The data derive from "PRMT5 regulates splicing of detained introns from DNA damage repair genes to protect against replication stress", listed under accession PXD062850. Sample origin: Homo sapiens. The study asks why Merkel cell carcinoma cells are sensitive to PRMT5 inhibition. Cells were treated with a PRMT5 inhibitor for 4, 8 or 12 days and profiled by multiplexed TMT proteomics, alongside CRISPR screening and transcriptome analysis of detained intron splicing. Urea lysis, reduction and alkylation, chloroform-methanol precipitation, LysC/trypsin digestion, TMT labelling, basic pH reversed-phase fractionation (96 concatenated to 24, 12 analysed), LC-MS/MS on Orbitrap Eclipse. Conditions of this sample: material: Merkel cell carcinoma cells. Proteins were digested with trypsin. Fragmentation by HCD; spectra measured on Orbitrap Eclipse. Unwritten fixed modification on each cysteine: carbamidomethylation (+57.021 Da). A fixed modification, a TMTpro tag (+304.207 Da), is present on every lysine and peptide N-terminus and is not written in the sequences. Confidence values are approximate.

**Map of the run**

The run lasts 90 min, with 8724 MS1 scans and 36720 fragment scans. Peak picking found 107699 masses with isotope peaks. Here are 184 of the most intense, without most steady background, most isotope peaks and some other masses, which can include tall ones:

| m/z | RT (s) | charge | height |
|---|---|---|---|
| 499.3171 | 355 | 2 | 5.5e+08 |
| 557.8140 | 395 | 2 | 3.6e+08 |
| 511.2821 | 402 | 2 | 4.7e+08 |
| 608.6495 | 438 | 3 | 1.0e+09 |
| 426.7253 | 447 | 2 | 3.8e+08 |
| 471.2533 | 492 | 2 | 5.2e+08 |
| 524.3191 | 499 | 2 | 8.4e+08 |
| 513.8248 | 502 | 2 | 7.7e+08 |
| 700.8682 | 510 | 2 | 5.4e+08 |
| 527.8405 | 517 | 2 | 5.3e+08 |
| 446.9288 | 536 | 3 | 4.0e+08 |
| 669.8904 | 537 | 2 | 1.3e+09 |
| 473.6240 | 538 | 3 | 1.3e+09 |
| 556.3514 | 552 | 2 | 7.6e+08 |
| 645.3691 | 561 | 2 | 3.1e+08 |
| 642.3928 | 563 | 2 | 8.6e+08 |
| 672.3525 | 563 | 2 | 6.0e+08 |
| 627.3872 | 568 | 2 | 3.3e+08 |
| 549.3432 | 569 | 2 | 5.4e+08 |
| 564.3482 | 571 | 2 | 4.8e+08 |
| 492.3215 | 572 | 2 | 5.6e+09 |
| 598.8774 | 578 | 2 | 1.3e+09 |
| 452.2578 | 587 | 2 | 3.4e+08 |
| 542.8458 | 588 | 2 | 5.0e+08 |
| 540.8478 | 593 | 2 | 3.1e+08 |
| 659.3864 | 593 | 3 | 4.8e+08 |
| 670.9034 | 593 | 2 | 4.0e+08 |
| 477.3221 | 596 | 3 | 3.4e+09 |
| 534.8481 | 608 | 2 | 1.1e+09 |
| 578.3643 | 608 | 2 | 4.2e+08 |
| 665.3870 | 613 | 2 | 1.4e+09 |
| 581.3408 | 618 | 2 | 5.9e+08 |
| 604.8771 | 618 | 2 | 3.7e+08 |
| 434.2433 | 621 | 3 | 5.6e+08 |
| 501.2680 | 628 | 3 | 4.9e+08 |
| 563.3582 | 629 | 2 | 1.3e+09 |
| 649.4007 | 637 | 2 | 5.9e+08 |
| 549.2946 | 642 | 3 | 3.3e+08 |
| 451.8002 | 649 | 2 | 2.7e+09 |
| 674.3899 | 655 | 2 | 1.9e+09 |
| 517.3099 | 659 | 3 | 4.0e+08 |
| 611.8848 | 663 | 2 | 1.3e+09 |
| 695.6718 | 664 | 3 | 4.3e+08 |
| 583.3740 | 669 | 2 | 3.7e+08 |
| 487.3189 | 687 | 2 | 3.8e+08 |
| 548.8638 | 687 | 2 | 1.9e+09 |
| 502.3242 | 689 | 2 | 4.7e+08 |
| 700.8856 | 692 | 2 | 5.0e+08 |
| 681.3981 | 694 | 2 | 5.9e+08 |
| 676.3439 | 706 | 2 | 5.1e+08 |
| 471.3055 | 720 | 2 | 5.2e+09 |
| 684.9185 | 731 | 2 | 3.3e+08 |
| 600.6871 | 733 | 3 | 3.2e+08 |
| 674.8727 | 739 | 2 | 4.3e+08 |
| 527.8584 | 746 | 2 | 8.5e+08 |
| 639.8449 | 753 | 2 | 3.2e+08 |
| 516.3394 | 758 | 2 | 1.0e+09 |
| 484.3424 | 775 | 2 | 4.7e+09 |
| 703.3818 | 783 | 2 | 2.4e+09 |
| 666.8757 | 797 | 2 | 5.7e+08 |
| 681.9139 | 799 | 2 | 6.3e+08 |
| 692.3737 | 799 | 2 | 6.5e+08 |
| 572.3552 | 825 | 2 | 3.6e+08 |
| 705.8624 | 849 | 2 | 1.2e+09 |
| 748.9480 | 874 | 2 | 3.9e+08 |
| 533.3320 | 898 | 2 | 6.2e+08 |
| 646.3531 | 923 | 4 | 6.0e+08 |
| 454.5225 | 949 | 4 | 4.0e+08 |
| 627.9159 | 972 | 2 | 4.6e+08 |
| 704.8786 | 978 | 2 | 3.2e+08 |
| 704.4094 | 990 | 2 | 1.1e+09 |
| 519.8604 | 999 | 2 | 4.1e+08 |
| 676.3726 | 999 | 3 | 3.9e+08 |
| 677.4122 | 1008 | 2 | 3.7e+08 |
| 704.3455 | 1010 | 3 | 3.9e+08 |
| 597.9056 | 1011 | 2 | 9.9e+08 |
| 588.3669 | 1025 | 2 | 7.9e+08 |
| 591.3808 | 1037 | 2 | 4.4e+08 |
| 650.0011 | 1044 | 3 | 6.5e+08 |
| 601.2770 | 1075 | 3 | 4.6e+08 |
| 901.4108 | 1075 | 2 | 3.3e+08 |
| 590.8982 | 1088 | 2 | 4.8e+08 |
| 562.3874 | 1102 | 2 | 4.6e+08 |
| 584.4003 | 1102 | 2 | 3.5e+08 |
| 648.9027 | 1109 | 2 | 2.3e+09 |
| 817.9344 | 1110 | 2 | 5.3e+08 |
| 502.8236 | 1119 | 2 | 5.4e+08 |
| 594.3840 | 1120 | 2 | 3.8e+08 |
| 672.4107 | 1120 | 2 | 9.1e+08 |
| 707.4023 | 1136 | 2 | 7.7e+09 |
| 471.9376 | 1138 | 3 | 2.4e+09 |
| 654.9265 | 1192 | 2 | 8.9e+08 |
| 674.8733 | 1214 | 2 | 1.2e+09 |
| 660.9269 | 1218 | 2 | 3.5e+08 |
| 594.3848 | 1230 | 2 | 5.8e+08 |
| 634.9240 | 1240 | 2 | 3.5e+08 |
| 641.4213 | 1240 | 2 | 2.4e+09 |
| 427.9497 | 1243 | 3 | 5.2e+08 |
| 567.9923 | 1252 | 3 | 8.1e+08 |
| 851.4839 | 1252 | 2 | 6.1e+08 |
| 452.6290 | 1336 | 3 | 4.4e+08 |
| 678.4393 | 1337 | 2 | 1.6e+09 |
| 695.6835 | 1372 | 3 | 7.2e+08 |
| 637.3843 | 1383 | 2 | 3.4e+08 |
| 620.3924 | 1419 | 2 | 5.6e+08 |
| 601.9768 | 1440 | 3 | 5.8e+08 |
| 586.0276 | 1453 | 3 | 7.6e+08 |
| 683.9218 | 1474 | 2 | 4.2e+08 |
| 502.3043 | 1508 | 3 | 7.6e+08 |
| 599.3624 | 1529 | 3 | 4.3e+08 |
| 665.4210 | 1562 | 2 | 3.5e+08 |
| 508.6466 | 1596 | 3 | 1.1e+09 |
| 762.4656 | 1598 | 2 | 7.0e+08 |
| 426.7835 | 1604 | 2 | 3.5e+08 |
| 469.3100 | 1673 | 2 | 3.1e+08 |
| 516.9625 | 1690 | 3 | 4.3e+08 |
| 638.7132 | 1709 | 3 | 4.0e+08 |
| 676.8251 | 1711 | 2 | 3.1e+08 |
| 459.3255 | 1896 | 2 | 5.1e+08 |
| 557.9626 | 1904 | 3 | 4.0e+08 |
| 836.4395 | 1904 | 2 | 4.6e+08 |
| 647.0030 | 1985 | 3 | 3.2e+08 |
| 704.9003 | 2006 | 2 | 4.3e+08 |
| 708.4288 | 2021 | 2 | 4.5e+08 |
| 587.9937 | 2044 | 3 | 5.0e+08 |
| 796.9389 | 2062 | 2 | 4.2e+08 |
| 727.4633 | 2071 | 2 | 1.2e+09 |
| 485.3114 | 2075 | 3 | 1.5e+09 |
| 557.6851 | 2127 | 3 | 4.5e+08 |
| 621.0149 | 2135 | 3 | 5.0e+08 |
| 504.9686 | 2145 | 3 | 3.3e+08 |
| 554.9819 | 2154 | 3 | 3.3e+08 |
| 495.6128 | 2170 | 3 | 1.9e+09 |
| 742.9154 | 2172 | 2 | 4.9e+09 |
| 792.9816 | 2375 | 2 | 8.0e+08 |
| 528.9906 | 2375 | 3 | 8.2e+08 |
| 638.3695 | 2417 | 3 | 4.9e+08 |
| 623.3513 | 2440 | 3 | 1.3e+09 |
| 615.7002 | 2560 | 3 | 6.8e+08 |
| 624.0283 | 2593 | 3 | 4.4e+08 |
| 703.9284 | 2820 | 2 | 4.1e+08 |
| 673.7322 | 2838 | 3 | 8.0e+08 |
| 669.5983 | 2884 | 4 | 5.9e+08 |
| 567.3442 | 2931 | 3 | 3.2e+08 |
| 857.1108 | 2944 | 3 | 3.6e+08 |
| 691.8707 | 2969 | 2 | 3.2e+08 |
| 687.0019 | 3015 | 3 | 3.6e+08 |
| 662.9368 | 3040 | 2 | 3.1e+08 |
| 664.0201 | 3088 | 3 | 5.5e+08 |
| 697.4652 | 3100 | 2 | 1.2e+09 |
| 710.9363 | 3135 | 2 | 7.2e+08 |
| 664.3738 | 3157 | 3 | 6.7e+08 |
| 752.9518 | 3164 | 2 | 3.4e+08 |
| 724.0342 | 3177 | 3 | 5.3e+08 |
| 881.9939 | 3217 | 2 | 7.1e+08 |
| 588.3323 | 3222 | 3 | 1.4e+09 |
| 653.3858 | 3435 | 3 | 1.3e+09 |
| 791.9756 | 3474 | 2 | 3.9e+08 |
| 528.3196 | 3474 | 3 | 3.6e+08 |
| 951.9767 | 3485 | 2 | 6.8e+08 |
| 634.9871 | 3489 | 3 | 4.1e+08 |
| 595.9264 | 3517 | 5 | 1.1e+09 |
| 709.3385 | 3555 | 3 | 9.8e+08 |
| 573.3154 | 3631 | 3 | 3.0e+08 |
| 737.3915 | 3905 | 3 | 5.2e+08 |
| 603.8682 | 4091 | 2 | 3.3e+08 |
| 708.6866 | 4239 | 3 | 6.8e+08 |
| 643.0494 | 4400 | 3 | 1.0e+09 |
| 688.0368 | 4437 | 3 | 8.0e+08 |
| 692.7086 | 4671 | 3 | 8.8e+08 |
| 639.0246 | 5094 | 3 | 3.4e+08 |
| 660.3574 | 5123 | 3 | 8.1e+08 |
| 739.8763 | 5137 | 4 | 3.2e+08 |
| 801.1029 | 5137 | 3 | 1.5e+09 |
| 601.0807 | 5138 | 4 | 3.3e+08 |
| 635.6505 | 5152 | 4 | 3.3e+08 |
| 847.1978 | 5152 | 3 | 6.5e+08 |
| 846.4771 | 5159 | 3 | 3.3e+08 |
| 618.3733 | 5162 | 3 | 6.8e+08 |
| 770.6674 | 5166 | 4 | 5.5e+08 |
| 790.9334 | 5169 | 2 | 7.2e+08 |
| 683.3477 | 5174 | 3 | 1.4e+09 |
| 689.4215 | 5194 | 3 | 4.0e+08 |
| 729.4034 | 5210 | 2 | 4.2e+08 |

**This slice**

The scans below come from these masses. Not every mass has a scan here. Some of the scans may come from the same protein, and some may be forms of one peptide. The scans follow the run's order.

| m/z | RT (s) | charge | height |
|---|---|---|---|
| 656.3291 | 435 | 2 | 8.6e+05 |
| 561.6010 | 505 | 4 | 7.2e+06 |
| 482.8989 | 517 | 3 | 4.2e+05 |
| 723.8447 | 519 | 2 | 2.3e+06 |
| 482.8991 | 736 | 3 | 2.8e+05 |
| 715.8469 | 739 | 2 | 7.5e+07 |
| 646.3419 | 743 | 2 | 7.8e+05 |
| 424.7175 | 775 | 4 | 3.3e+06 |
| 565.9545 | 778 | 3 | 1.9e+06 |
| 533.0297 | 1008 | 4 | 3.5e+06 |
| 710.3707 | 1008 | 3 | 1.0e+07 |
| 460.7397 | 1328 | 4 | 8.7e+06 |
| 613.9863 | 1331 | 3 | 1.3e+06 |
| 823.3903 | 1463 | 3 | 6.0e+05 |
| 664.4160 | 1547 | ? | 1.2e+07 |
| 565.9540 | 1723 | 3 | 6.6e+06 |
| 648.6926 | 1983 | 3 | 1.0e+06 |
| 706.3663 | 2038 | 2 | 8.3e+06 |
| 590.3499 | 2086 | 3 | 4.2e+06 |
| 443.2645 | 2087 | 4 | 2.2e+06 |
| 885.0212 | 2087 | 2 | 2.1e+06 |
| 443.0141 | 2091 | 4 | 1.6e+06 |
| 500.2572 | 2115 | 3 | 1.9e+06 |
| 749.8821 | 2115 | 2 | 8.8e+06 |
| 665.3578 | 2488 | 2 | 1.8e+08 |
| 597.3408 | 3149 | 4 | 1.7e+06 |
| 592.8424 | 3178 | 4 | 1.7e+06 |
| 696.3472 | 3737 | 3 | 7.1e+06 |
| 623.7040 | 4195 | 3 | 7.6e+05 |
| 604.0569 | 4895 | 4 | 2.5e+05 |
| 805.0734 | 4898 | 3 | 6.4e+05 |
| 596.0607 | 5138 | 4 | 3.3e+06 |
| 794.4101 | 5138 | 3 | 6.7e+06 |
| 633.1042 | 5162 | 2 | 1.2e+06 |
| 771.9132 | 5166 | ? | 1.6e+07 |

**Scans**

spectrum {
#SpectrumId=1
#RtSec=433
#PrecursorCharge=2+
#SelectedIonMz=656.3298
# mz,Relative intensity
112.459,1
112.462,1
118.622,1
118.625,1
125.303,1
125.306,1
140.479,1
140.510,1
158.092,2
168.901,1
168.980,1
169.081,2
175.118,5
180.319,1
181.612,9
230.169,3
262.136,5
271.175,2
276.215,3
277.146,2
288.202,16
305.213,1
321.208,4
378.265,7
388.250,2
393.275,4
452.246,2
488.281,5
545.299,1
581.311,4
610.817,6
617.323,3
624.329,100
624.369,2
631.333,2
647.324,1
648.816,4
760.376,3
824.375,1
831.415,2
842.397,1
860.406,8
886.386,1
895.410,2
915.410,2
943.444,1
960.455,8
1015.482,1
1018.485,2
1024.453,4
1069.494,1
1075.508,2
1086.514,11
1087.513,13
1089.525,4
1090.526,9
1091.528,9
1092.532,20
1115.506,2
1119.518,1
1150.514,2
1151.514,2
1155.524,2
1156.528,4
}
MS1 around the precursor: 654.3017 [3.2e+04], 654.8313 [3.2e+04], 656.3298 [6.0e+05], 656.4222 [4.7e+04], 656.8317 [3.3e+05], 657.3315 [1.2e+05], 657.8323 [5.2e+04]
Peaks accounted for: y1 = 175.118; y2 = 288.202; y4 = 488.281; y5 = 617.323; y8 = 860.406; b1 = 452.246; b5 = 824.375; b6 = 895.410; b7 = 1024.453; y1-NH3 = 158.092; y2-NH3 = 271.175; y8-H2O = 842.397; b4-CH4SO = 631.333; b5-CH4SO = 760.376; b6-CH4SO = 831.415; b7-CH4SO = 960.455; b8-H2O = 1119.518; precursor-CH4SO 2+ = 624.329; precursor-H2O 2+ = 647.324; intact tag = 305.213
Leading candidate: M[Oxidation]GGEEAEIR
Confidence: very strong, 99%

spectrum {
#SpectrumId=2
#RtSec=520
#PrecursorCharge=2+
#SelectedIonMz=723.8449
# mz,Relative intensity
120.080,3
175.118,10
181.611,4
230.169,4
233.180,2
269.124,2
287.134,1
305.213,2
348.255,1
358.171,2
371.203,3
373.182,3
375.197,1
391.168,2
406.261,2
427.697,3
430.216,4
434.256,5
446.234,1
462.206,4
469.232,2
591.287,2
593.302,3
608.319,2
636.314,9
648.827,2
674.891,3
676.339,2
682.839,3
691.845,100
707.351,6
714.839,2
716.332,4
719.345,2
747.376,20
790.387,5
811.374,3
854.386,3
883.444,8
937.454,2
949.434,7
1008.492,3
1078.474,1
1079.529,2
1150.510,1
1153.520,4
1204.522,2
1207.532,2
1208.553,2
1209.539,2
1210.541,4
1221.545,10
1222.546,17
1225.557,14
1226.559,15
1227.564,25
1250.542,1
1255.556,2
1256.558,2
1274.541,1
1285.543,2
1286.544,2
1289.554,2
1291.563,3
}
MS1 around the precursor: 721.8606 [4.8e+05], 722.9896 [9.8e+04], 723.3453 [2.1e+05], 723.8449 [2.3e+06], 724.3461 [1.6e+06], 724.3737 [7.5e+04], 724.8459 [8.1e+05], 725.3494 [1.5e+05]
Peaks accounted for: y1 = 175.118; y3 = 375.197; y4 = 446.234; y5 = 593.302; y7 = 811.374; b1 = 434.256; b3 = 636.314; b4 = 707.351; b5 = 854.386; y2-NH3 = 287.134; y3-NH3 = 358.171; y6-CH4SO = 676.339; y7-CH4SO = 747.376; y9-CH4SO = 949.434; b5-CH4SO = 790.387; b6-CH4SO = 937.454; b7-CH4SO = 1008.492; b8-CH4SO = 1079.529; a1 = 406.261; a3 = 608.319; precursor-CH4SO 2+ = 691.845; precursor-H2O 2+ = 714.839; imm(F) = 120.080; intact tag = 305.213
Leading candidate: ESDAM[Oxidation]FAAER
Confidence: very strong, 99%

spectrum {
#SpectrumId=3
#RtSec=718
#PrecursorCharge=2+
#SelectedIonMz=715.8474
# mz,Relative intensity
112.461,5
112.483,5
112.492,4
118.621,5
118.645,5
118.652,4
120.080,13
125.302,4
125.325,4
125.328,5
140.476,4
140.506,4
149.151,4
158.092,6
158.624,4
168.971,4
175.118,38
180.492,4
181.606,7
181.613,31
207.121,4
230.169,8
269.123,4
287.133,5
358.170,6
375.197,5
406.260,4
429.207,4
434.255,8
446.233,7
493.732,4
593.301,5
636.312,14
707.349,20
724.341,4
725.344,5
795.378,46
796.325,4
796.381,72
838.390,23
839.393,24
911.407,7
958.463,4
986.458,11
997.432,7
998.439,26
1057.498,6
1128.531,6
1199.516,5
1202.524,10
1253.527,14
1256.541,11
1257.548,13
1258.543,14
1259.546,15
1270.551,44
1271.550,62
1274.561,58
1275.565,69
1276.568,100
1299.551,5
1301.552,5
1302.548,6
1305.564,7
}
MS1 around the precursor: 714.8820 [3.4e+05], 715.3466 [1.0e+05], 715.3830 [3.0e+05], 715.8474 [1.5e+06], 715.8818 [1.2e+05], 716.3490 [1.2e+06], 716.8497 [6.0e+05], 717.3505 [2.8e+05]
Compared with scan 2, the neutral mass is about 16.00 Da lighter. Shared peaks include scan 2's b1, b3, b4, y1, y3, y4 and y5. Moved by the same mass: that scan's b5 to 838.390, y7 to 795.378.
Peaks accounted for: y1 = 175.118; y3 = 375.197; y4 = 446.233; y5 = 593.301; y6 = 724.341; y7 = 795.378; y9 = 997.432; b1 = 434.255; b3 = 636.312; b4 = 707.349; b5 = 838.390; y1-NH3 = 158.092; y2-NH3 = 287.133; y3-NH3 = 358.170; y4-NH3 = 429.207; a1 = 406.260; imm(F) = 120.080; b5 M+1 = 839.393
Leading candidate: ESDAMFAAER
Confidence: very strong, 99%

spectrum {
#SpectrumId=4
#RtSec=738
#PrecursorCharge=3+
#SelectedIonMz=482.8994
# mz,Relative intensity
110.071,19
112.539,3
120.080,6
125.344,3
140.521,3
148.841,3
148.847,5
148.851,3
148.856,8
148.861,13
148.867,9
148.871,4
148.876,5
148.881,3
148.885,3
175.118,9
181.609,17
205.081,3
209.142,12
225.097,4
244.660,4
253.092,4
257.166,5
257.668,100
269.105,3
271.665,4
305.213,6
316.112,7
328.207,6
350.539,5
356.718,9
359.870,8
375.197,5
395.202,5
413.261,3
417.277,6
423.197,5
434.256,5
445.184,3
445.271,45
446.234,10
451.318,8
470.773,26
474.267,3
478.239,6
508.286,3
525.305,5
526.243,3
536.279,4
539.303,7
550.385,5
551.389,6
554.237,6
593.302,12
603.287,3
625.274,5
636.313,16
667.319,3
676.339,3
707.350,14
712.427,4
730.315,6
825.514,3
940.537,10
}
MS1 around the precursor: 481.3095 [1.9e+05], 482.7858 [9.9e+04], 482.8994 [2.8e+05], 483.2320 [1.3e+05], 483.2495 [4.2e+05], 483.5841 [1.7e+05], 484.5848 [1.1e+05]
The same neutral mass as scan 2, at another charge, but 4 min later. Recurring here: that scan's b1, b3, b4, y1, y3, y4 and y5.
Peaks accounted for: y1 = 175.118; y3 = 375.197; y4 = 446.234; y5 = 593.302; b1 = 434.256; b3 = 636.313; b4 = 707.350; y6-CH4SO = 676.339; imm(F) = 120.080; intact tag = 305.213
Leading candidate: ESDAM[Oxidation]FAAER
Confidence: strong, 90%

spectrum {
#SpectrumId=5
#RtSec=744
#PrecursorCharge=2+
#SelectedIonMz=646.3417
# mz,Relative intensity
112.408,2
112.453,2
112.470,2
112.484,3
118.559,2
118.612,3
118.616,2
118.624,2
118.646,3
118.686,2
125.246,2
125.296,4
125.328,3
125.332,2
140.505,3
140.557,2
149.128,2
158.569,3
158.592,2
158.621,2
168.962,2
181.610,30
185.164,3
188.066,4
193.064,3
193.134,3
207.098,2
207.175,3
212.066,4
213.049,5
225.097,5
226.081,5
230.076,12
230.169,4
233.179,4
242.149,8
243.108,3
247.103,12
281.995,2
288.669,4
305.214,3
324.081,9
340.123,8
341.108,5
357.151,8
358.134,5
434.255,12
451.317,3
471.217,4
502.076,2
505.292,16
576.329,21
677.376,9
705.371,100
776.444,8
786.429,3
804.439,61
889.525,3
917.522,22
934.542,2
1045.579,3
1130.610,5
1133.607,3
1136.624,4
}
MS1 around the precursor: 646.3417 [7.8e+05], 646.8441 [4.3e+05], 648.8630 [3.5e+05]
Peaks accounted for: y2 = 247.103; b1 = 434.255; b2 = 505.292; b3 = 576.329; b4 = 705.371; b5 = 804.439; b6 = 917.522; b7 = 1045.579; y2-NH3 = 230.076; y3-H2O = 357.151; y3-NH3 = 358.134; y4-NH3 = 471.217; b5-H2O = 786.429; a4 = 677.376; a5 = 776.444; a6 = 889.525; internal LQ = 242.149; internal QN = 243.108; intact tag = 305.214
Leading candidate: EAAEVLQNN
Confidence: very strong, 99%

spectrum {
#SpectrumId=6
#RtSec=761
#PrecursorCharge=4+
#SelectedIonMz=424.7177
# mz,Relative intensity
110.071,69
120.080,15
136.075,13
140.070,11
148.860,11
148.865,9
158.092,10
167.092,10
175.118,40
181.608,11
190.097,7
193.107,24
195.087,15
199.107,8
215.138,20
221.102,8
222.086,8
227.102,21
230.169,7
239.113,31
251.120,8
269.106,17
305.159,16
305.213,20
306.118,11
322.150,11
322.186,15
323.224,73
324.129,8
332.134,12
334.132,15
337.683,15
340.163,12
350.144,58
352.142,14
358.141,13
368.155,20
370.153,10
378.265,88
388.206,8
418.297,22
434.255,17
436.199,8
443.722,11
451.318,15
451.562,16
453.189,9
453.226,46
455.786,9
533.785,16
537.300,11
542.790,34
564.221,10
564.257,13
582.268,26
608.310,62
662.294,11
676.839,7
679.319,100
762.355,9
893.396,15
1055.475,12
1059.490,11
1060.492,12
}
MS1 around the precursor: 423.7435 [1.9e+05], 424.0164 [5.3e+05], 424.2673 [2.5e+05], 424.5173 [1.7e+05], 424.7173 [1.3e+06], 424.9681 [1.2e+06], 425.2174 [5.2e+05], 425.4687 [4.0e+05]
Peaks accounted for: y1 = 175.118; y2 = 322.186; y3 = 453.226; y4 = 582.268; y5 = 679.319; y5 2+ = 340.163; b1 = 418.297; y1-NH3 = 158.092; y2-NH3 = 305.159; y3-NH3 = 436.199; y4-H2O = 564.257; y5-NH3 = 662.294; y6-H2O = 762.355; y7-H2O = 893.396; internal ETH-H2O = 350.144; internal THM-H2O = 352.142; internal PEM = 358.141; internal ETH = 368.155; internal THM = 370.153; imm(H) = 110.071; imm(F) = 120.080; intact tag = 305.213
Leading candidate: LETHMTPEMFR
Confidence: very strong, 99%

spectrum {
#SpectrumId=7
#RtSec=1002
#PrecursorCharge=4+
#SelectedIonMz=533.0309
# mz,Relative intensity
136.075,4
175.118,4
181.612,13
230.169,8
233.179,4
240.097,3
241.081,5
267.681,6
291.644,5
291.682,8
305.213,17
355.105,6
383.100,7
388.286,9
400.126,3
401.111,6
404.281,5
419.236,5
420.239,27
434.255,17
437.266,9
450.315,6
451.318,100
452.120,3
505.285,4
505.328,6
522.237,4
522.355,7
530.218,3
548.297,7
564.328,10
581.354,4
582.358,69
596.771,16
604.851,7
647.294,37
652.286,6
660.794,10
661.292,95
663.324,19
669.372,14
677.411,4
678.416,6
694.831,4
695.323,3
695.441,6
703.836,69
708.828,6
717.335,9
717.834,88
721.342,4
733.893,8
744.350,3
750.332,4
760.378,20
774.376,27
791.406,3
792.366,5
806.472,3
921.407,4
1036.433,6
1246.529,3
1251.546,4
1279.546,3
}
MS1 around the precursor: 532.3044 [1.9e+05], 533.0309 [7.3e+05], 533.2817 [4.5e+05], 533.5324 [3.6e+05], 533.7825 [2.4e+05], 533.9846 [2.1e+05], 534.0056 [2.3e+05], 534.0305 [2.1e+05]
Peaks accounted for: y1 = 451.318; y2 = 582.358; y2 2+ = 291.682; y3 = 695.441; y7 2+ = 604.851; y8 2+ = 669.372; y9 2+ = 733.893; y10 2+ = 791.406; b1 = 420.239; b2 = 548.297; b3 = 663.324; b4 = 792.366; b5 = 921.407; b6 = 1036.433; b7 2+ = 596.771; b8 2+ = 661.292; b9 2+ = 717.834; b10 2+ = 774.376; y3-NH3 = 678.416; b8-H2O 2+ = 652.286; b9-H2O 2+ = 708.828; internal EEDR = 530.218; intact tag = 305.213
Leading candidate: DQDEEDRELIMK
Confidence: very strong, 99%

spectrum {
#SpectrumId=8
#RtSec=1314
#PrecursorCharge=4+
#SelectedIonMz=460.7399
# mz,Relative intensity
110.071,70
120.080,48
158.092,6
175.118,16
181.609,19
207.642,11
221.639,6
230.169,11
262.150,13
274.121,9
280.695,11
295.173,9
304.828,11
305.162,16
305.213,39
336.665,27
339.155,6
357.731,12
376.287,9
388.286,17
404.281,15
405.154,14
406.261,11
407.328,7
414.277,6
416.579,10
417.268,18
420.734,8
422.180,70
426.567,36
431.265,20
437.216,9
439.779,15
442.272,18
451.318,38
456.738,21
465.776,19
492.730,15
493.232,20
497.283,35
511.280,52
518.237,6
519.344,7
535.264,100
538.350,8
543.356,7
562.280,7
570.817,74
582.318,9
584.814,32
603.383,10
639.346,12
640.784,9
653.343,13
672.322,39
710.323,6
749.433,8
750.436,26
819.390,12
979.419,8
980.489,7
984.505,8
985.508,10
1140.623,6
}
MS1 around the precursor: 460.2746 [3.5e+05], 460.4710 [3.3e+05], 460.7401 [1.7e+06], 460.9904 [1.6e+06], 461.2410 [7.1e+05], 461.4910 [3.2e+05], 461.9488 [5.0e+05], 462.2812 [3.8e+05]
Peaks accounted for: y1 = 175.118; y2 = 262.150; y3 = 422.180; y4 = 535.264; y5 = 672.322; y5 2+ = 336.665; y6 = 819.390; y7 = 979.419; y10 2+ = 640.784; b1 = 404.281; b2 2+ = 280.695; b4 2+ = 357.731; b5 2+ = 431.265; b6 2+ = 511.280; b7 2+ = 584.814; b8 2+ = 653.343; y1-NH3 = 158.092; y3-NH3 = 405.154; y4-NH3 = 518.237; y11-NH3 2+ = 710.323; b2-NH3 = 543.356; a1 = 376.287; internal LC = 274.121; imm(H) = 110.071; imm(F) = 120.080; intact tag = 305.213
Leading candidate: VRPGFCFHLCSR
Confidence: very strong, 99%

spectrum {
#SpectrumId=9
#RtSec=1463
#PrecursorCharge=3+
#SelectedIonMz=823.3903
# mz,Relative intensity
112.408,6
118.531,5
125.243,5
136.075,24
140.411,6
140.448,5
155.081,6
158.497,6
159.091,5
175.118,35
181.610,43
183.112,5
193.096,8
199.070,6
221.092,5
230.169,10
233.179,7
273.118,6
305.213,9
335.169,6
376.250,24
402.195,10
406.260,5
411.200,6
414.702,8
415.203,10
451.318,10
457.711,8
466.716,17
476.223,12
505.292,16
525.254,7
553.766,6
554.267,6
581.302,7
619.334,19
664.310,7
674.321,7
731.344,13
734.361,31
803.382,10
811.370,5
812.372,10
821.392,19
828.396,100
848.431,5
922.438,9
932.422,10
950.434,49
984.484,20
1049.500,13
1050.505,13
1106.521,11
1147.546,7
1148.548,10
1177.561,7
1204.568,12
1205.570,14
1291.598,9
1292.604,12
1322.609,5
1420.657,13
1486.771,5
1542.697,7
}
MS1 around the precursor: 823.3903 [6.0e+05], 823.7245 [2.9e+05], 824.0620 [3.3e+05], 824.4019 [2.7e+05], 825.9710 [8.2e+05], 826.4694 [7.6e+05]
Peaks accounted for: y1 = 175.118; y3 = 476.223; y5 = 674.321; y6 = 731.344; y7 = 828.396; y7 2+ = 414.702; y9 = 984.484; y10 = 1147.546; y11 = 1204.568; y12 = 1291.598; b1 = 376.250; b2 = 505.292; b3 = 619.334; b4 = 734.361; b5 = 821.392; b6 = 950.434; b7 = 1049.500; b8 = 1106.521; b9 = 1177.561; y2-NH3 = 273.118; y7-NH3 = 811.370; b5-H2O = 803.382; b6-H2O = 932.422; a6 = 922.438; internal PG = 155.081; internal GY-CO = 193.096; internal GY = 221.092; imm(Y) = 136.075; imm(W) = 159.091; intact tag = 305.213; b7 M+1 = 1050.505; y11 M+1 = 1205.570; y12 M+1 = 1292.604
Leading candidate: AENN[Deamidated]SEVGASGYGVPGPTWDR
Confidence: very strong, 98%

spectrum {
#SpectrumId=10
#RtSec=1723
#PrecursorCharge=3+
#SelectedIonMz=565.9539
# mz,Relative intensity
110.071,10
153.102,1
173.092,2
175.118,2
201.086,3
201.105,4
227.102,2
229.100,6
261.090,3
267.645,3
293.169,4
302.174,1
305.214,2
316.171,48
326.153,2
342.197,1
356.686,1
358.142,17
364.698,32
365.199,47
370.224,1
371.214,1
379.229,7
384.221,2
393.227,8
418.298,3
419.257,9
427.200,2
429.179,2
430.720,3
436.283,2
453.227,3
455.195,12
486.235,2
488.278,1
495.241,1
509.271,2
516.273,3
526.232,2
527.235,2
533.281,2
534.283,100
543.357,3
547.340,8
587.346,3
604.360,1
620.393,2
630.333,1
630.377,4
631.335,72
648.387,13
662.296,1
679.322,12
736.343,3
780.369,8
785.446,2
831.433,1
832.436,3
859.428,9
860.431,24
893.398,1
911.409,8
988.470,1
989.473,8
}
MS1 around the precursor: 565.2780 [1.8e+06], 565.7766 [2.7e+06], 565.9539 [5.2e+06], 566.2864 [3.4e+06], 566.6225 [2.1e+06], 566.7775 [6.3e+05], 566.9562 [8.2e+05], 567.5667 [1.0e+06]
Same neutral mass as scan 6, in a different charge state, but 16 min later. The peaks in common include that scan's b1, y1, y3 and y5.
Peaks accounted for: y1 = 175.118; y3 = 453.227; y5 = 679.322; y6 = 780.369; y7 = 911.409; b1 = 418.298; b2 = 547.340; b3 = 648.387; b4 = 785.446; b4 2+ = 393.227; b6 2+ = 509.271; y5-NH3 = 662.296; y7-H2O = 893.398; b3-H2O = 630.377; b4-H2O 2+ = 384.221; a3 = 620.393; imm(H) = 110.071; intact tag = 305.214
Leading candidate: LETHMTPEMFR
Confidence: very strong, 99%

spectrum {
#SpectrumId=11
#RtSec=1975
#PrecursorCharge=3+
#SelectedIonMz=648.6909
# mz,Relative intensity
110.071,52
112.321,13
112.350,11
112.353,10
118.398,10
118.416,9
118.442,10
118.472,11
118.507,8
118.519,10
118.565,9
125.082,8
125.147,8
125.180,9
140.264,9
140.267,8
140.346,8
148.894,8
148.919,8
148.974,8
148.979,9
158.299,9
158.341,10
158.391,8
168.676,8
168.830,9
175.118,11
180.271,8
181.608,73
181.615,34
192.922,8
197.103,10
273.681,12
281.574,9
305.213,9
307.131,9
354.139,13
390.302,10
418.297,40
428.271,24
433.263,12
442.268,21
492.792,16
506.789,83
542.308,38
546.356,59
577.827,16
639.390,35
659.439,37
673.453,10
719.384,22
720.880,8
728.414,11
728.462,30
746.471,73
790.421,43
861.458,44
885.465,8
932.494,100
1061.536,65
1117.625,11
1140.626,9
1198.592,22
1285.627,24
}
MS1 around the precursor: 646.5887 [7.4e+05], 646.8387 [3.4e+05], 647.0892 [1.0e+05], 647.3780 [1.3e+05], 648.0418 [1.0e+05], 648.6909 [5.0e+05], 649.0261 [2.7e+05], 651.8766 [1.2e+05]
Peaks accounted for: y1 = 175.118; y6 = 719.384; y7 = 790.421; y8 = 861.458; y9 = 932.494; y10 = 1061.536; y11 = 1198.592; y12 = 1285.627; b1 = 418.297; b2 = 546.356; b3 = 659.439; b4 = 746.471; b5 2+ = 442.268; b6 2+ = 506.789; b7 2+ = 542.308; b8 2+ = 577.827; b4-H2O = 728.462; b5-H2O 2+ = 433.263; a1 = 390.302; internal SHE = 354.139; imm(H) = 110.071; intact tag = 305.213
Leading candidate: LQISHEAAACITGLR
Confidence: very strong, 99%

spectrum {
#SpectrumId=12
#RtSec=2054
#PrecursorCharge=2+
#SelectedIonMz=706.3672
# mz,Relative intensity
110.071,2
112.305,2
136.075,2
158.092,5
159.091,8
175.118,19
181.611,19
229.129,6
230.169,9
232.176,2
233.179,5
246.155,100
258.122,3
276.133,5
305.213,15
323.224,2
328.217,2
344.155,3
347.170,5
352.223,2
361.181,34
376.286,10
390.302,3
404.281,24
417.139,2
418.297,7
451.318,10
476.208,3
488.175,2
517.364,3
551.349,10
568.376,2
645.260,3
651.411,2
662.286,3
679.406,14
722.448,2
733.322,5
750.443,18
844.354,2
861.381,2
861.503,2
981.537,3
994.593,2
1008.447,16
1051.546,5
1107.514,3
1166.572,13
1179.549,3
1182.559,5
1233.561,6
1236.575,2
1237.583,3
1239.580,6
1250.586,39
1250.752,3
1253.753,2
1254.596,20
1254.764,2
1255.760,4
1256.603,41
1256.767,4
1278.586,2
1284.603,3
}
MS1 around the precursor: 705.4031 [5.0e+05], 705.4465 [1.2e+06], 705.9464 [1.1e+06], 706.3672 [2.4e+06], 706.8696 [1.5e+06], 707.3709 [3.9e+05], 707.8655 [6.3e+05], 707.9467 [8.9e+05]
Peaks accounted for: y1 = 175.118; y2 = 246.155; y3 = 361.181; y4 = 476.208; y5 = 662.286; y6 = 733.322; y7 = 861.381; y8 = 1008.447; b1 = 404.281; b2 = 551.349; b3 = 679.406; b4 = 750.443; b6 = 1051.546; b7 = 1166.572; y1-NH3 = 158.092; y2-NH3 = 229.129; y3-NH3 = 344.155; y5-NH3 = 645.260; y7-NH3 = 844.354; a1 = 376.286; a3 = 651.411; a4 = 722.448; internal AW = 258.122; internal FQ = 276.133; internal FQA = 347.170; internal WDD = 417.139; internal AWDD = 488.175; imm(W) = 159.091; intact tag = 305.213
Leading candidate: VFQAWDDAR
Confidence: very strong, 99%

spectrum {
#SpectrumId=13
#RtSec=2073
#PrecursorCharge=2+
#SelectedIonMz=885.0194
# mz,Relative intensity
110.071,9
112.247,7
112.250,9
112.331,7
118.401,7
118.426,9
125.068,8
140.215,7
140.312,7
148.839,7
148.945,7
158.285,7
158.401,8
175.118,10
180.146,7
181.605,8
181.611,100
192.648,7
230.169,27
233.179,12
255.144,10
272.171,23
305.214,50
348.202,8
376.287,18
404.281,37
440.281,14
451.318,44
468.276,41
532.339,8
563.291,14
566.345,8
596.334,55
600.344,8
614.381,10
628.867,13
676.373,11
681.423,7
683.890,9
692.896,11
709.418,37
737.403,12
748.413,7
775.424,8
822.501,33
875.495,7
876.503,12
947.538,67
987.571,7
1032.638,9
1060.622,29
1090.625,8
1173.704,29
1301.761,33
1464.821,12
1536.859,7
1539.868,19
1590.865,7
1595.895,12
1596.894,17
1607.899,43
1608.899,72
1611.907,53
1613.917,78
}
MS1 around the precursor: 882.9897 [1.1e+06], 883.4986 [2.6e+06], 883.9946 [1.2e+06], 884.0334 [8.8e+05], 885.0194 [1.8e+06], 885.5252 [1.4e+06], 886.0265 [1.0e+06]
Peaks accounted for: y1 = 175.118; y2 = 272.171; y5 = 600.344; y6 = 737.403; y8 = 947.538; y9 = 1060.622; y10 = 1173.704; y11 = 1301.761; b1 = 468.276; b2 = 596.334; b3 = 709.418; b4 = 822.501; b6 = 1032.638; b8 2+ = 628.867; b9 2+ = 692.896; y2-NH3 = 255.144; b9-H2O 2+ = 683.890; a1 = 440.281; a3 = 681.423; precursor-NH3 2+ = 876.503; internal PLH = 348.202; internal PLHSQ = 563.291; internal PLHSQI = 676.373; imm(H) = 110.071; intact tag = 305.214
Leading candidate: YQILPLHSQIPR
Confidence: very strong, 99%

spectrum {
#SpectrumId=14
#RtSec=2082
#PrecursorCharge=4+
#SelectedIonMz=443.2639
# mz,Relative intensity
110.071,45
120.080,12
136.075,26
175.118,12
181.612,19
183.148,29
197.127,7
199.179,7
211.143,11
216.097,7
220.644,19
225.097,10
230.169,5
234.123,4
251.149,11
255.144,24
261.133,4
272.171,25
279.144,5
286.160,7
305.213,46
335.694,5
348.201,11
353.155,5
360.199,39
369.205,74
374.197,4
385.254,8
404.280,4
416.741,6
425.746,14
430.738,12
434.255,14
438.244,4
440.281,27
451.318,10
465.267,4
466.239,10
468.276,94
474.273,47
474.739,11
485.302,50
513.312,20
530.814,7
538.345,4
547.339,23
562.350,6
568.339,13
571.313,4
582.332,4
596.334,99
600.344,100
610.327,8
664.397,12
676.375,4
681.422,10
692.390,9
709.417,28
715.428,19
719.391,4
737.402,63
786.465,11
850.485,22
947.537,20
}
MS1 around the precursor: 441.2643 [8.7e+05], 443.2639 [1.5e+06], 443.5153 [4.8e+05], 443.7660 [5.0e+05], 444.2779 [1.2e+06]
Peaks accounted for: y1 = 175.118; y2 = 272.171; y3 = 385.254; y4 = 513.312; y5 = 600.344; y6 = 737.402; y6 2+ = 369.205; y7 = 850.485; y7 2+ = 425.746; y8 = 947.537; y8 2+ = 474.273; y9 2+ = 530.814; b1 = 468.276; b2 = 596.334; b3 = 709.417; y2-NH3 = 255.144; y5-H2O = 582.332; y6-H2O = 719.391; y6-H2O 2+ = 360.199; y7-H2O 2+ = 416.741; y8-H2O 2+ = 465.267; b3-NH3 = 692.390; a1 = 440.281; a2 = 568.339; a3 = 681.422; internal LP-CO = 183.148; internal LP = 211.143; internal SQ = 216.097; internal HS = 225.097; internal LH = 251.149; internal PLH = 348.201; internal HSQ = 353.155; internal LHSQ = 466.239; internal PLHSQI = 676.375; imm(H) = 110.071; imm(Y) = 136.075; intact tag = 305.213
Leading candidate: YQILPLHSQIPR picked at isotope +1
Confidence: very strong, 99%

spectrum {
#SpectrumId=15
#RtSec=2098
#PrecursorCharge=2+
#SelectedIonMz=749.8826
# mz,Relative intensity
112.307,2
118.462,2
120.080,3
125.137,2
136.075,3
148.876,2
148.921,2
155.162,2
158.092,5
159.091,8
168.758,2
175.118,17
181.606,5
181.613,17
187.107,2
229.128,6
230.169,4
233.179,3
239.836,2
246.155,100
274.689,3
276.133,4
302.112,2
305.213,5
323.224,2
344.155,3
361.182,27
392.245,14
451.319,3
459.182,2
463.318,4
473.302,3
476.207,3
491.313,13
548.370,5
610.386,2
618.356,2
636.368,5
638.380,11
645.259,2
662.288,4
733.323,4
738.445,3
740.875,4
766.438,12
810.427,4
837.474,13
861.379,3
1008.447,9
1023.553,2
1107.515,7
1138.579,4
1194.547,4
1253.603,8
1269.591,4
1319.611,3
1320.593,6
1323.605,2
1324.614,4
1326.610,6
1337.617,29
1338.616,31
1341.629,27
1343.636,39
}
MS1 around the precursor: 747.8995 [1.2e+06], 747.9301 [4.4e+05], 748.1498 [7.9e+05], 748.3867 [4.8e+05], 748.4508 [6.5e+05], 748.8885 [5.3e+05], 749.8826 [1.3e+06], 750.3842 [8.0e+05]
Compared with scan 12, the neutral mass is about 87.03 Da heavier. The peaks in common include that scan's y1, y2, y3, y4, y5, y6, y7 and y8. Shifted by that mass: that scan's b1 to 491.313 (b2 here), b2 to 638.380 (b3 here), b3 to 766.438 (b4 here), b4 to 837.474 (b5 here), b6 to 1138.579 (b7 here).
Peaks accounted for: y1 = 175.118; y2 = 246.155; y3 = 361.182; y4 = 476.207; y5 = 662.288; y6 = 733.323; y7 = 861.379; y8 = 1008.447; y9 = 1107.515; b1 = 392.245; b2 = 491.313; b3 = 638.380; b4 = 766.438; b5 = 837.474; b6 = 1023.553; b7 = 1138.579; b8 = 1253.603; y1-NH3 = 158.092; y2-NH3 = 229.128; y3-NH3 = 344.155; y4-NH3 = 459.182; y5-NH3 = 645.259; b2-H2O = 473.302; a2 = 463.318; a3 = 610.386; a4 = 738.445; precursor-H2O 2+ = 740.875; internal FQ = 276.133; internal WD = 302.112; imm(F) = 120.080; imm(W) = 159.091; intact tag = 305.213
Leading candidate: SVFQAWDDAR
Confidence: very strong, 99%

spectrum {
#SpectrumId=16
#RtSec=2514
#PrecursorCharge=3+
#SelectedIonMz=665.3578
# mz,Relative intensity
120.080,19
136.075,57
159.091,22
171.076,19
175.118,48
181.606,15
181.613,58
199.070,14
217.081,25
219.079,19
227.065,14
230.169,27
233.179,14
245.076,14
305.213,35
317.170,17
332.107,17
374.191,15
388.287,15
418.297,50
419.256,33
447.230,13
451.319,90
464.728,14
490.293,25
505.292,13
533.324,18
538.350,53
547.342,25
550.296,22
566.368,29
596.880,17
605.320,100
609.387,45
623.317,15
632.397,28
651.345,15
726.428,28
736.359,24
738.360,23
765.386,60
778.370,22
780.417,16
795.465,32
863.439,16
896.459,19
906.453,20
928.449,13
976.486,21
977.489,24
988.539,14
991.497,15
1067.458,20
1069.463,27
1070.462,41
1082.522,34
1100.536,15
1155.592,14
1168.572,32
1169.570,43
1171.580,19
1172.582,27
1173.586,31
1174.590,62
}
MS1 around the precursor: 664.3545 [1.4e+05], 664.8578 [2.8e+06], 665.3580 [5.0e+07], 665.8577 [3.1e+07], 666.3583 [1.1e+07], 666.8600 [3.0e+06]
Peaks accounted for: y1 = 451.319; y2 = 538.350; y3 = 609.387; y4 = 795.465; b1 = 419.256; b2 = 550.296; b3 = 651.345; b4 = 765.386; b5 = 928.449; b7 = 1100.536; b7-H2O = 1082.522; imm(Y) = 136.075; imm(W) = 159.091; intact tag = 305.213
Leading candidate: NMTNYATVWASK
Confidence: very strong, 99%

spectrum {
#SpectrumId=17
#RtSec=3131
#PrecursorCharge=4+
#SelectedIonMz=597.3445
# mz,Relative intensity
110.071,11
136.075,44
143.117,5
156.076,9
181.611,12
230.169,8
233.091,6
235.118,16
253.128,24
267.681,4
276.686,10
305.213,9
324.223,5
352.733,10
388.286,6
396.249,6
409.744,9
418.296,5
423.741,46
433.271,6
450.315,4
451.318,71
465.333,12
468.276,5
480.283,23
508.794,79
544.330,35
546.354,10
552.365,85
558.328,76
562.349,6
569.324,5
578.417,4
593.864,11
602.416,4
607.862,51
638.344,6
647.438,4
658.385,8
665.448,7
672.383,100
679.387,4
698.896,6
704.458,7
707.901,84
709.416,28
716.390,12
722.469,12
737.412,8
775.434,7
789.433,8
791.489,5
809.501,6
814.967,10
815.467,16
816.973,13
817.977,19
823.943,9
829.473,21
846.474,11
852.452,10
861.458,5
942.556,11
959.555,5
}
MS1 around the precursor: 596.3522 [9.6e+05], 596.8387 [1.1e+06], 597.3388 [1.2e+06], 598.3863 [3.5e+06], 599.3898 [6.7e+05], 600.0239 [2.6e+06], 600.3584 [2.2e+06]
Peaks accounted for: y1 = 451.318; y2 = 552.365; y2 2+ = 276.686; y3 = 665.448; y4 = 722.469; y5 = 809.501; b1 = 433.271; b2 = 546.354; b3 = 709.416; b4 = 846.474; b4 2+ = 423.741; b5 = 959.555; b5 2+ = 480.283; b6 2+ = 508.794; b7 2+ = 558.328; b8 2+ = 607.862; b9 2+ = 672.383; b10 2+ = 707.901; b11 2+ = 789.433; b13 2+ = 861.458; y2-H2O 2+ = 267.681; y3-H2O = 647.438; y3-H2O 2+ = 324.223; y4-H2O = 704.458; y4-H2O 2+ = 352.733; y5-H2O = 791.489; y5-H2O 2+ = 396.249; b10-H2O 2+ = 698.896; b12-H2O 2+ = 823.943; b13-H2O 2+ = 852.452; imm(H) = 110.071; imm(Y) = 136.075; intact tag = 305.213
Leading candidate: QLYHLGVVEAYSGLTK
Confidence: very strong, 99%

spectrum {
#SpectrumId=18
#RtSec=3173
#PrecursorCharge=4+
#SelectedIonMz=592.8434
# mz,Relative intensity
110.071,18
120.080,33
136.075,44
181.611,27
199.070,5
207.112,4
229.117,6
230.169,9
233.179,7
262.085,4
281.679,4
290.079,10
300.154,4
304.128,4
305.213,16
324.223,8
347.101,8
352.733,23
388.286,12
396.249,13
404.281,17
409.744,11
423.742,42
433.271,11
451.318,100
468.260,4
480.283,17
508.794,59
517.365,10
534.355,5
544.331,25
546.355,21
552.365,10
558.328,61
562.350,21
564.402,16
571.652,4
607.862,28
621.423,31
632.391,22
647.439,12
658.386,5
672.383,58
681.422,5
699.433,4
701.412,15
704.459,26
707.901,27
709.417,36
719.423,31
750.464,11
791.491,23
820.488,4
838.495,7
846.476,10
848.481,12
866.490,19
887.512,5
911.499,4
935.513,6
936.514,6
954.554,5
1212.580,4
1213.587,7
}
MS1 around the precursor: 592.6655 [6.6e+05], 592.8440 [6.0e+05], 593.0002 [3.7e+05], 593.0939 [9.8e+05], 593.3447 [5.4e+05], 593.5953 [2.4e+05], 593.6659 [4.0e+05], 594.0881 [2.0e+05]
Compared with scan 17, this peptide measures about 18.00 Da lighter. Recurring here: scan 17's b4 2+, b5 2+, b6 2+, b7 2+, b8 2+, b9 2+, b10 2+ and y1. Shifted by that mass: scan 17's y2 to 534.355, y3 to 647.439, y4 to 704.459, y5 to 791.491.
Peaks accounted for: y1 = 451.318; y2 = 534.355; y3 = 647.439; y3 2+ = 324.223; y4 = 704.459; y4 2+ = 352.733; y5 = 791.491; y5 2+ = 396.249; y6 = 954.554; b1 = 433.271; b2 = 546.355; b3 = 709.417; b4 = 846.476; b4 2+ = 423.742; b5 2+ = 480.283; b6 2+ = 508.794; b7 2+ = 558.328; b8 2+ = 607.862; b9 2+ = 672.383; b10 2+ = 707.901; a3 = 681.422; internal VE = 229.117; internal VEA = 300.154; imm(H) = 110.071; imm(Y) = 136.075; intact tag = 305.213
Leading candidate: QLYHLGVVEAYSGLT[Dehydrated]K
Confidence: moderate, 80%

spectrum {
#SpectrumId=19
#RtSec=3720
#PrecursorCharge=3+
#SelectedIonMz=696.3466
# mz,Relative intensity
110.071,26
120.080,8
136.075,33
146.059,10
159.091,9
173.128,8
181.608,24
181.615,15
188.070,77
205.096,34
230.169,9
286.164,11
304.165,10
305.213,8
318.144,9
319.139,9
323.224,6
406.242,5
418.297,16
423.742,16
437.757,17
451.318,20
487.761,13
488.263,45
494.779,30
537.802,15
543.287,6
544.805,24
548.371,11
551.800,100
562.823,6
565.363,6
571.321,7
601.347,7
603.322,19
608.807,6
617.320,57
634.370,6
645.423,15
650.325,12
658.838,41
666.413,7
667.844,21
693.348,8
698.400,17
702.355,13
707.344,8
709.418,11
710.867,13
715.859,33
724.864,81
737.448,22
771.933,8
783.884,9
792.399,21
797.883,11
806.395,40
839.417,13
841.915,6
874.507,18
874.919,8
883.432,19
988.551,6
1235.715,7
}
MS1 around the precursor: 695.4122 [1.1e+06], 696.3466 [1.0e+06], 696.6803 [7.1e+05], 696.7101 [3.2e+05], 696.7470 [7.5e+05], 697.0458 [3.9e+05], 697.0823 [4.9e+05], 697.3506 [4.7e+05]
Peaks accounted for: y1 = 205.096; y2 = 304.165; b1 = 418.297; b2 = 565.363; b3 = 666.413; b4 = 737.448; b5 = 874.507; b5 2+ = 437.757; b6 = 988.551; b6 2+ = 494.779; b7 2+ = 551.800; b8 2+ = 617.320; b9 2+ = 667.844; b10 2+ = 724.864; b11 2+ = 806.395; b12 2+ = 841.915; b7-NH3 2+ = 543.287; b8-NH3 2+ = 608.807; b9-H2O 2+ = 658.838; b10-H2O 2+ = 715.859; b11-NH3 2+ = 797.883; b13-H2O 2+ = 883.432; imm(H) = 110.071; imm(F) = 120.080; imm(Y) = 136.075; imm(W) = 159.091; intact tag = 305.213
Leading candidate: LFTAHNNMTNYATVW
Confidence: very strong, 99%

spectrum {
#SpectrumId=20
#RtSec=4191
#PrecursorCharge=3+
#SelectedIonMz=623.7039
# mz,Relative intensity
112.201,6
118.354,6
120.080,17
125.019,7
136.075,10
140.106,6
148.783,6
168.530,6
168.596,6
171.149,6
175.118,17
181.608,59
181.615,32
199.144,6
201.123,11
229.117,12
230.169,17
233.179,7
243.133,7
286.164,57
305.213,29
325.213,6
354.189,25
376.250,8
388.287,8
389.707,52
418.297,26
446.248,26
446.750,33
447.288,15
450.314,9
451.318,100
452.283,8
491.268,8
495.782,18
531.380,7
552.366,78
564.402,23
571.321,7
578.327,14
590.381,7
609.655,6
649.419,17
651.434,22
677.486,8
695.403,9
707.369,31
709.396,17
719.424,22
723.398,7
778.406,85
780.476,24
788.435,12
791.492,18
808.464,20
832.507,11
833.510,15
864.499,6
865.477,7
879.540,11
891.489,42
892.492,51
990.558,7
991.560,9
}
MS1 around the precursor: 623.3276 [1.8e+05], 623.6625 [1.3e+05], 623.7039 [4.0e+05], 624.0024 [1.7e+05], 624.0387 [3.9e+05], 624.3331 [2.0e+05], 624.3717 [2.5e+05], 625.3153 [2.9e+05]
Peaks accounted for: y1 = 451.318; y2 = 552.366; y3 = 651.434; y4 = 780.476; y5 = 879.540; b1 = 376.250; b2 = 447.288; b3 = 578.327; b4 = 707.369; b5 = 778.406; b6 = 891.489; b7 = 990.558; intact tag = 305.213
Leading candidate: AAMEALVVEVTK
Confidence: very strong, 99%
Further peaks fit a co-eluting peptide: WAFVLASAAPTK (3+, m/z 624.04): y3 = 649.419; b3 = 709.396; y5 = 791.492; b4 = 808.464

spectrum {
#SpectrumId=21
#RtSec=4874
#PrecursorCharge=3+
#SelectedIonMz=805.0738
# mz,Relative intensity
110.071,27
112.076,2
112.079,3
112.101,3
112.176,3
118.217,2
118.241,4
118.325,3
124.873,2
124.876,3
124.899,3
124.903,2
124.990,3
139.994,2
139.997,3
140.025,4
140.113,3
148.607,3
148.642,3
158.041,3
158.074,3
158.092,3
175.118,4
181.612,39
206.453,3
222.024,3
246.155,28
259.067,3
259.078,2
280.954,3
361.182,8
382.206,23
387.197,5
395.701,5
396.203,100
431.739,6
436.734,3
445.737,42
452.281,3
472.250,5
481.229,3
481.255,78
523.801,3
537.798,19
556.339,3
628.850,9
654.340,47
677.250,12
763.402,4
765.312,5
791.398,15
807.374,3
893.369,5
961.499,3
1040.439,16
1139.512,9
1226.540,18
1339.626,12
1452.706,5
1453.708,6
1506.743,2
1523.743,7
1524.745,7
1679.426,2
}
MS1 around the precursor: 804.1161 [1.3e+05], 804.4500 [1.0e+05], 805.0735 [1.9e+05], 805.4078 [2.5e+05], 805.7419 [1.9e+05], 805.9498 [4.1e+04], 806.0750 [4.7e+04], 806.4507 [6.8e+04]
Against scan 15, the neutral mass is about 914.45 Da heavier. The peaks in common include that scan's y1, y2 and y3.
Peaks accounted for: y1 = 175.118; y2 = 246.155; y3 = 361.182; y6 = 765.312; y7 = 893.369; y8 = 1040.439; y9 = 1139.512; y10 = 1226.540; y11 = 1339.626; y12 = 1452.706; y13 = 1523.743; b1 = 452.281; b3 = 654.340; b4 = 791.398; b4 2+ = 396.203; b5 2+ = 445.737; b6 = 961.499; b6 2+ = 481.255; b7 2+ = 537.798; y1-NH3 = 158.092; y5-NH3 = 677.250; b4-H2O 2+ = 387.197; b5-H2O 2+ = 436.734; b6-H2O 2+ = 472.250; b9-H2O 2+ = 628.850; a4 = 763.402; imm(H) = 110.071; y12 M+1 = 1453.708; y13 M+1 = 1524.745
Leading candidate: FSDHVALLSVFQAW[Dioxidation]DDAR
Confidence: strong, 90%

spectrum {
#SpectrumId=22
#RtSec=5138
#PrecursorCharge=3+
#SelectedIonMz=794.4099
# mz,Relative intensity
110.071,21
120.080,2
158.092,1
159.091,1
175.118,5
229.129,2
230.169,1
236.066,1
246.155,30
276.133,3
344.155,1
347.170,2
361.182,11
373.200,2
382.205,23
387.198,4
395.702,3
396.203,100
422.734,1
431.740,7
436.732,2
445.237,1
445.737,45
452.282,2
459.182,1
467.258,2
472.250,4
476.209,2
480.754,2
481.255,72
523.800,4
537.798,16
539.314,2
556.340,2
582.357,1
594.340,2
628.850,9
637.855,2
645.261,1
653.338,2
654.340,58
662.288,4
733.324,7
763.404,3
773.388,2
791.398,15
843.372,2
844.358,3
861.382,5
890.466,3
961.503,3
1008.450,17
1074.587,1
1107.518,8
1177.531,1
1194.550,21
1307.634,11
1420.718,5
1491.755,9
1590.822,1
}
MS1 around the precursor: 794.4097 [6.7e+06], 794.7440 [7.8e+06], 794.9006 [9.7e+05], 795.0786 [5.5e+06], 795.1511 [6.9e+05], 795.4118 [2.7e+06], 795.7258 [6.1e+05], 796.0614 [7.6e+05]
Against scan 21, the neutral mass is about 31.99 Da lighter. Shared peaks include that scan's b4 2+, b5 2+, b6, b6 2+, b7 2+, y1, y2 and y3. Moved by the same mass: that scan's y6 to 733.324, y7 to 861.382, y8 to 1008.450, y9 to 1107.518, y10 to 1194.550.
Peaks accounted for: y1 = 175.118; y2 = 246.155; y3 = 361.182; y4 = 476.209; y5 = 662.288; y6 = 733.324; y7 = 861.382; y8 = 1008.450; y9 = 1107.518; y10 = 1194.550; y11 = 1307.634; y12 = 1420.718; y13 = 1491.755; y14 = 1590.822; b1 = 452.282; b2 = 539.314; b3 = 654.340; b4 = 791.398; b4 2+ = 396.203; b5 = 890.466; b5 2+ = 445.737; b6 = 961.503; b6 2+ = 481.255; b7 = 1074.587; b7 2+ = 537.798; b8 2+ = 594.340; b9 2+ = 637.855; y1-NH3 = 158.092; y2-NH3 = 229.129; y3-NH3 = 344.155; y4-NH3 = 459.182; y5-NH3 = 645.261; y7-H2O = 843.372; y7-NH3 = 844.358; y10-NH3 = 1177.531; b4-H2O = 773.388; b4-H2O 2+ = 387.198; b5-H2O 2+ = 436.732; b6-H2O 2+ = 472.250; b9-H2O 2+ = 628.850; a4 = 763.404; internal FQ = 276.133; internal FQA = 347.170; imm(H) = 110.071; imm(F) = 120.080; imm(W) = 159.091
Leading candidate: FSDHVALLSVFQAWDDAR
Confidence: very strong, 99%

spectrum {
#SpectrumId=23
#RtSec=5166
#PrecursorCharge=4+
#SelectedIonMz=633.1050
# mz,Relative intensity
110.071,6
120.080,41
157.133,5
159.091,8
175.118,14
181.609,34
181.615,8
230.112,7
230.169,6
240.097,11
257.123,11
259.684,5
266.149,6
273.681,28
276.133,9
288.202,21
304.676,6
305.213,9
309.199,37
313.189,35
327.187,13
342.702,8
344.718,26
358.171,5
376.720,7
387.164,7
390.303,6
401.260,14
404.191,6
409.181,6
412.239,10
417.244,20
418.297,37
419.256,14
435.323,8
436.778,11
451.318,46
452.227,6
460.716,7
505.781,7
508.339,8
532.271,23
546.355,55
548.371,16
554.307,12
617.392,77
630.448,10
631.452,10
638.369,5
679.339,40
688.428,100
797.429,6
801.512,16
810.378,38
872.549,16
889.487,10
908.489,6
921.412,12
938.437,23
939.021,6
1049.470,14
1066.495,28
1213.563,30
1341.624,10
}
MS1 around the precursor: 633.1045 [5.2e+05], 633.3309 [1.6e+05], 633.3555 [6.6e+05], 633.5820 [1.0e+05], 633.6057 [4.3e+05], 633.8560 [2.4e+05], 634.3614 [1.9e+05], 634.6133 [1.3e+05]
Peaks accounted for: y1 = 451.318; y11 2+ = 797.429; y13 2+ = 889.487; y14 2+ = 939.021; b1 = 419.256; b3 2+ = 327.187; b4 2+ = 376.720; b5 2+ = 412.239; imm(H) = 110.071; intact tag = 305.213
Leading candidate: NPHVALYALEVMESVVK plus a sodium ion in place of a proton (+21.982 Da), site not determined
Confidence: very weak, 30%

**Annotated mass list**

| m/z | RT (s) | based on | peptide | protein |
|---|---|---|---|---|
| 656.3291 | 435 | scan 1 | M[Oxidation]GGEEAEIR | DHX9 |
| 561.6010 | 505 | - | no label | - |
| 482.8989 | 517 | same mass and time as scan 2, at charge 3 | ESDAM[Oxidation]FAAER | HGS |
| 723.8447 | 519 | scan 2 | ESDAM[Oxidation]FAAER | HGS |
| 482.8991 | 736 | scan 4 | ESDAM[Oxidation]FAAER | HGS |
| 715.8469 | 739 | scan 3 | ESDAMFAAER | HGS |
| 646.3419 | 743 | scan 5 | EAAEVLQNN | UBE2M |
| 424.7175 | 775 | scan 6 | LETHMTPEMFR | DHX9 |
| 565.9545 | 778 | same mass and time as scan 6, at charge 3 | LETHMTPEMFR | DHX9 |
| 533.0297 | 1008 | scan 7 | DQDEEDRELIMK | NEMF |
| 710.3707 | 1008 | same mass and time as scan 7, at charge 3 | DQDEEDRELIMK | NEMF |
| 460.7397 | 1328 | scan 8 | VRPGFCFHLCSR | DHX9 |
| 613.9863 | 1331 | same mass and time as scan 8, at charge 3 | VRPGFCFHLCSR | DHX9 |
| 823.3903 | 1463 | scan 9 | AENN[Deamidated]SEVGASGYGVPGPTWDR | DHX9 |
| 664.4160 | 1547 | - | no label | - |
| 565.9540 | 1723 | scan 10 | LETHMTPEMFR | DHX9 |
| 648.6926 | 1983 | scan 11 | LQISHEAAACITGLR | DHX9 |
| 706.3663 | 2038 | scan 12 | VFQAWDDAR | DHX9 |
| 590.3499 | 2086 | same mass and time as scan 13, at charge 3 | YQILPLHSQIPR | DHX9 |
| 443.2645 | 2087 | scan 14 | YQILPLHSQIPR picked at isotope +1 | DHX9 |
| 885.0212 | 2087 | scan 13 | YQILPLHSQIPR | DHX9 |
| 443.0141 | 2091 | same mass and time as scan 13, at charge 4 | YQILPLHSQIPR | DHX9 |
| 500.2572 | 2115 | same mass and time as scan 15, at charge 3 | SVFQAWDDAR | DHX9 |
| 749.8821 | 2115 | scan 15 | SVFQAWDDAR | DHX9 |
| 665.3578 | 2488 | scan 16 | NMTNYATVWASK | DHX9 |
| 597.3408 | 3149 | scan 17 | QLYHLGVVEAYSGLTK | DHX9 |
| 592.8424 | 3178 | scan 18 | QLYHLGVVEAYSGLT[Dehydrated]K (uncertain) | DHX9, if the peptide is right |
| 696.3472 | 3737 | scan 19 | LFTAHNNMTNYATVW | DHX9 |
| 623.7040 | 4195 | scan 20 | AAMEALVVEVTK | DHX9 |
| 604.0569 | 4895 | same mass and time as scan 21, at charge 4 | FSDHVALLSVFQAW[Dioxidation]DDAR | DHX9 |
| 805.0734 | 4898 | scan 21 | FSDHVALLSVFQAW[Dioxidation]DDAR | DHX9 |
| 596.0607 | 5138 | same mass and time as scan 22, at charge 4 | FSDHVALLSVFQAWDDAR | DHX9 |
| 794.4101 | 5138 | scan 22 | FSDHVALLSVFQAWDDAR | DHX9 |
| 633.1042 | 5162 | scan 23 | NPHVALYALEVMESVVK and a sodium ion in place of a proton (+21.982 Da), position not fixed by the fragments (only a guess) | HGS, if the peptide is right |
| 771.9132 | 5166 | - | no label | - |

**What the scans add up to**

- Scans 1, 6, 8, 9, 10, 11, 12, 13, 14, 15, 16, 17, 19, 20, 21 and 22: 13 peptides of ATP-dependent RNA helicase A (DHX9, Q08211). These scans cover residues 121-141, 249-264, 681-692, 738-755, 768-779, 785-795, 912-938 and 1090-1116 of its 1270 residues. Scan 18 may belong here too.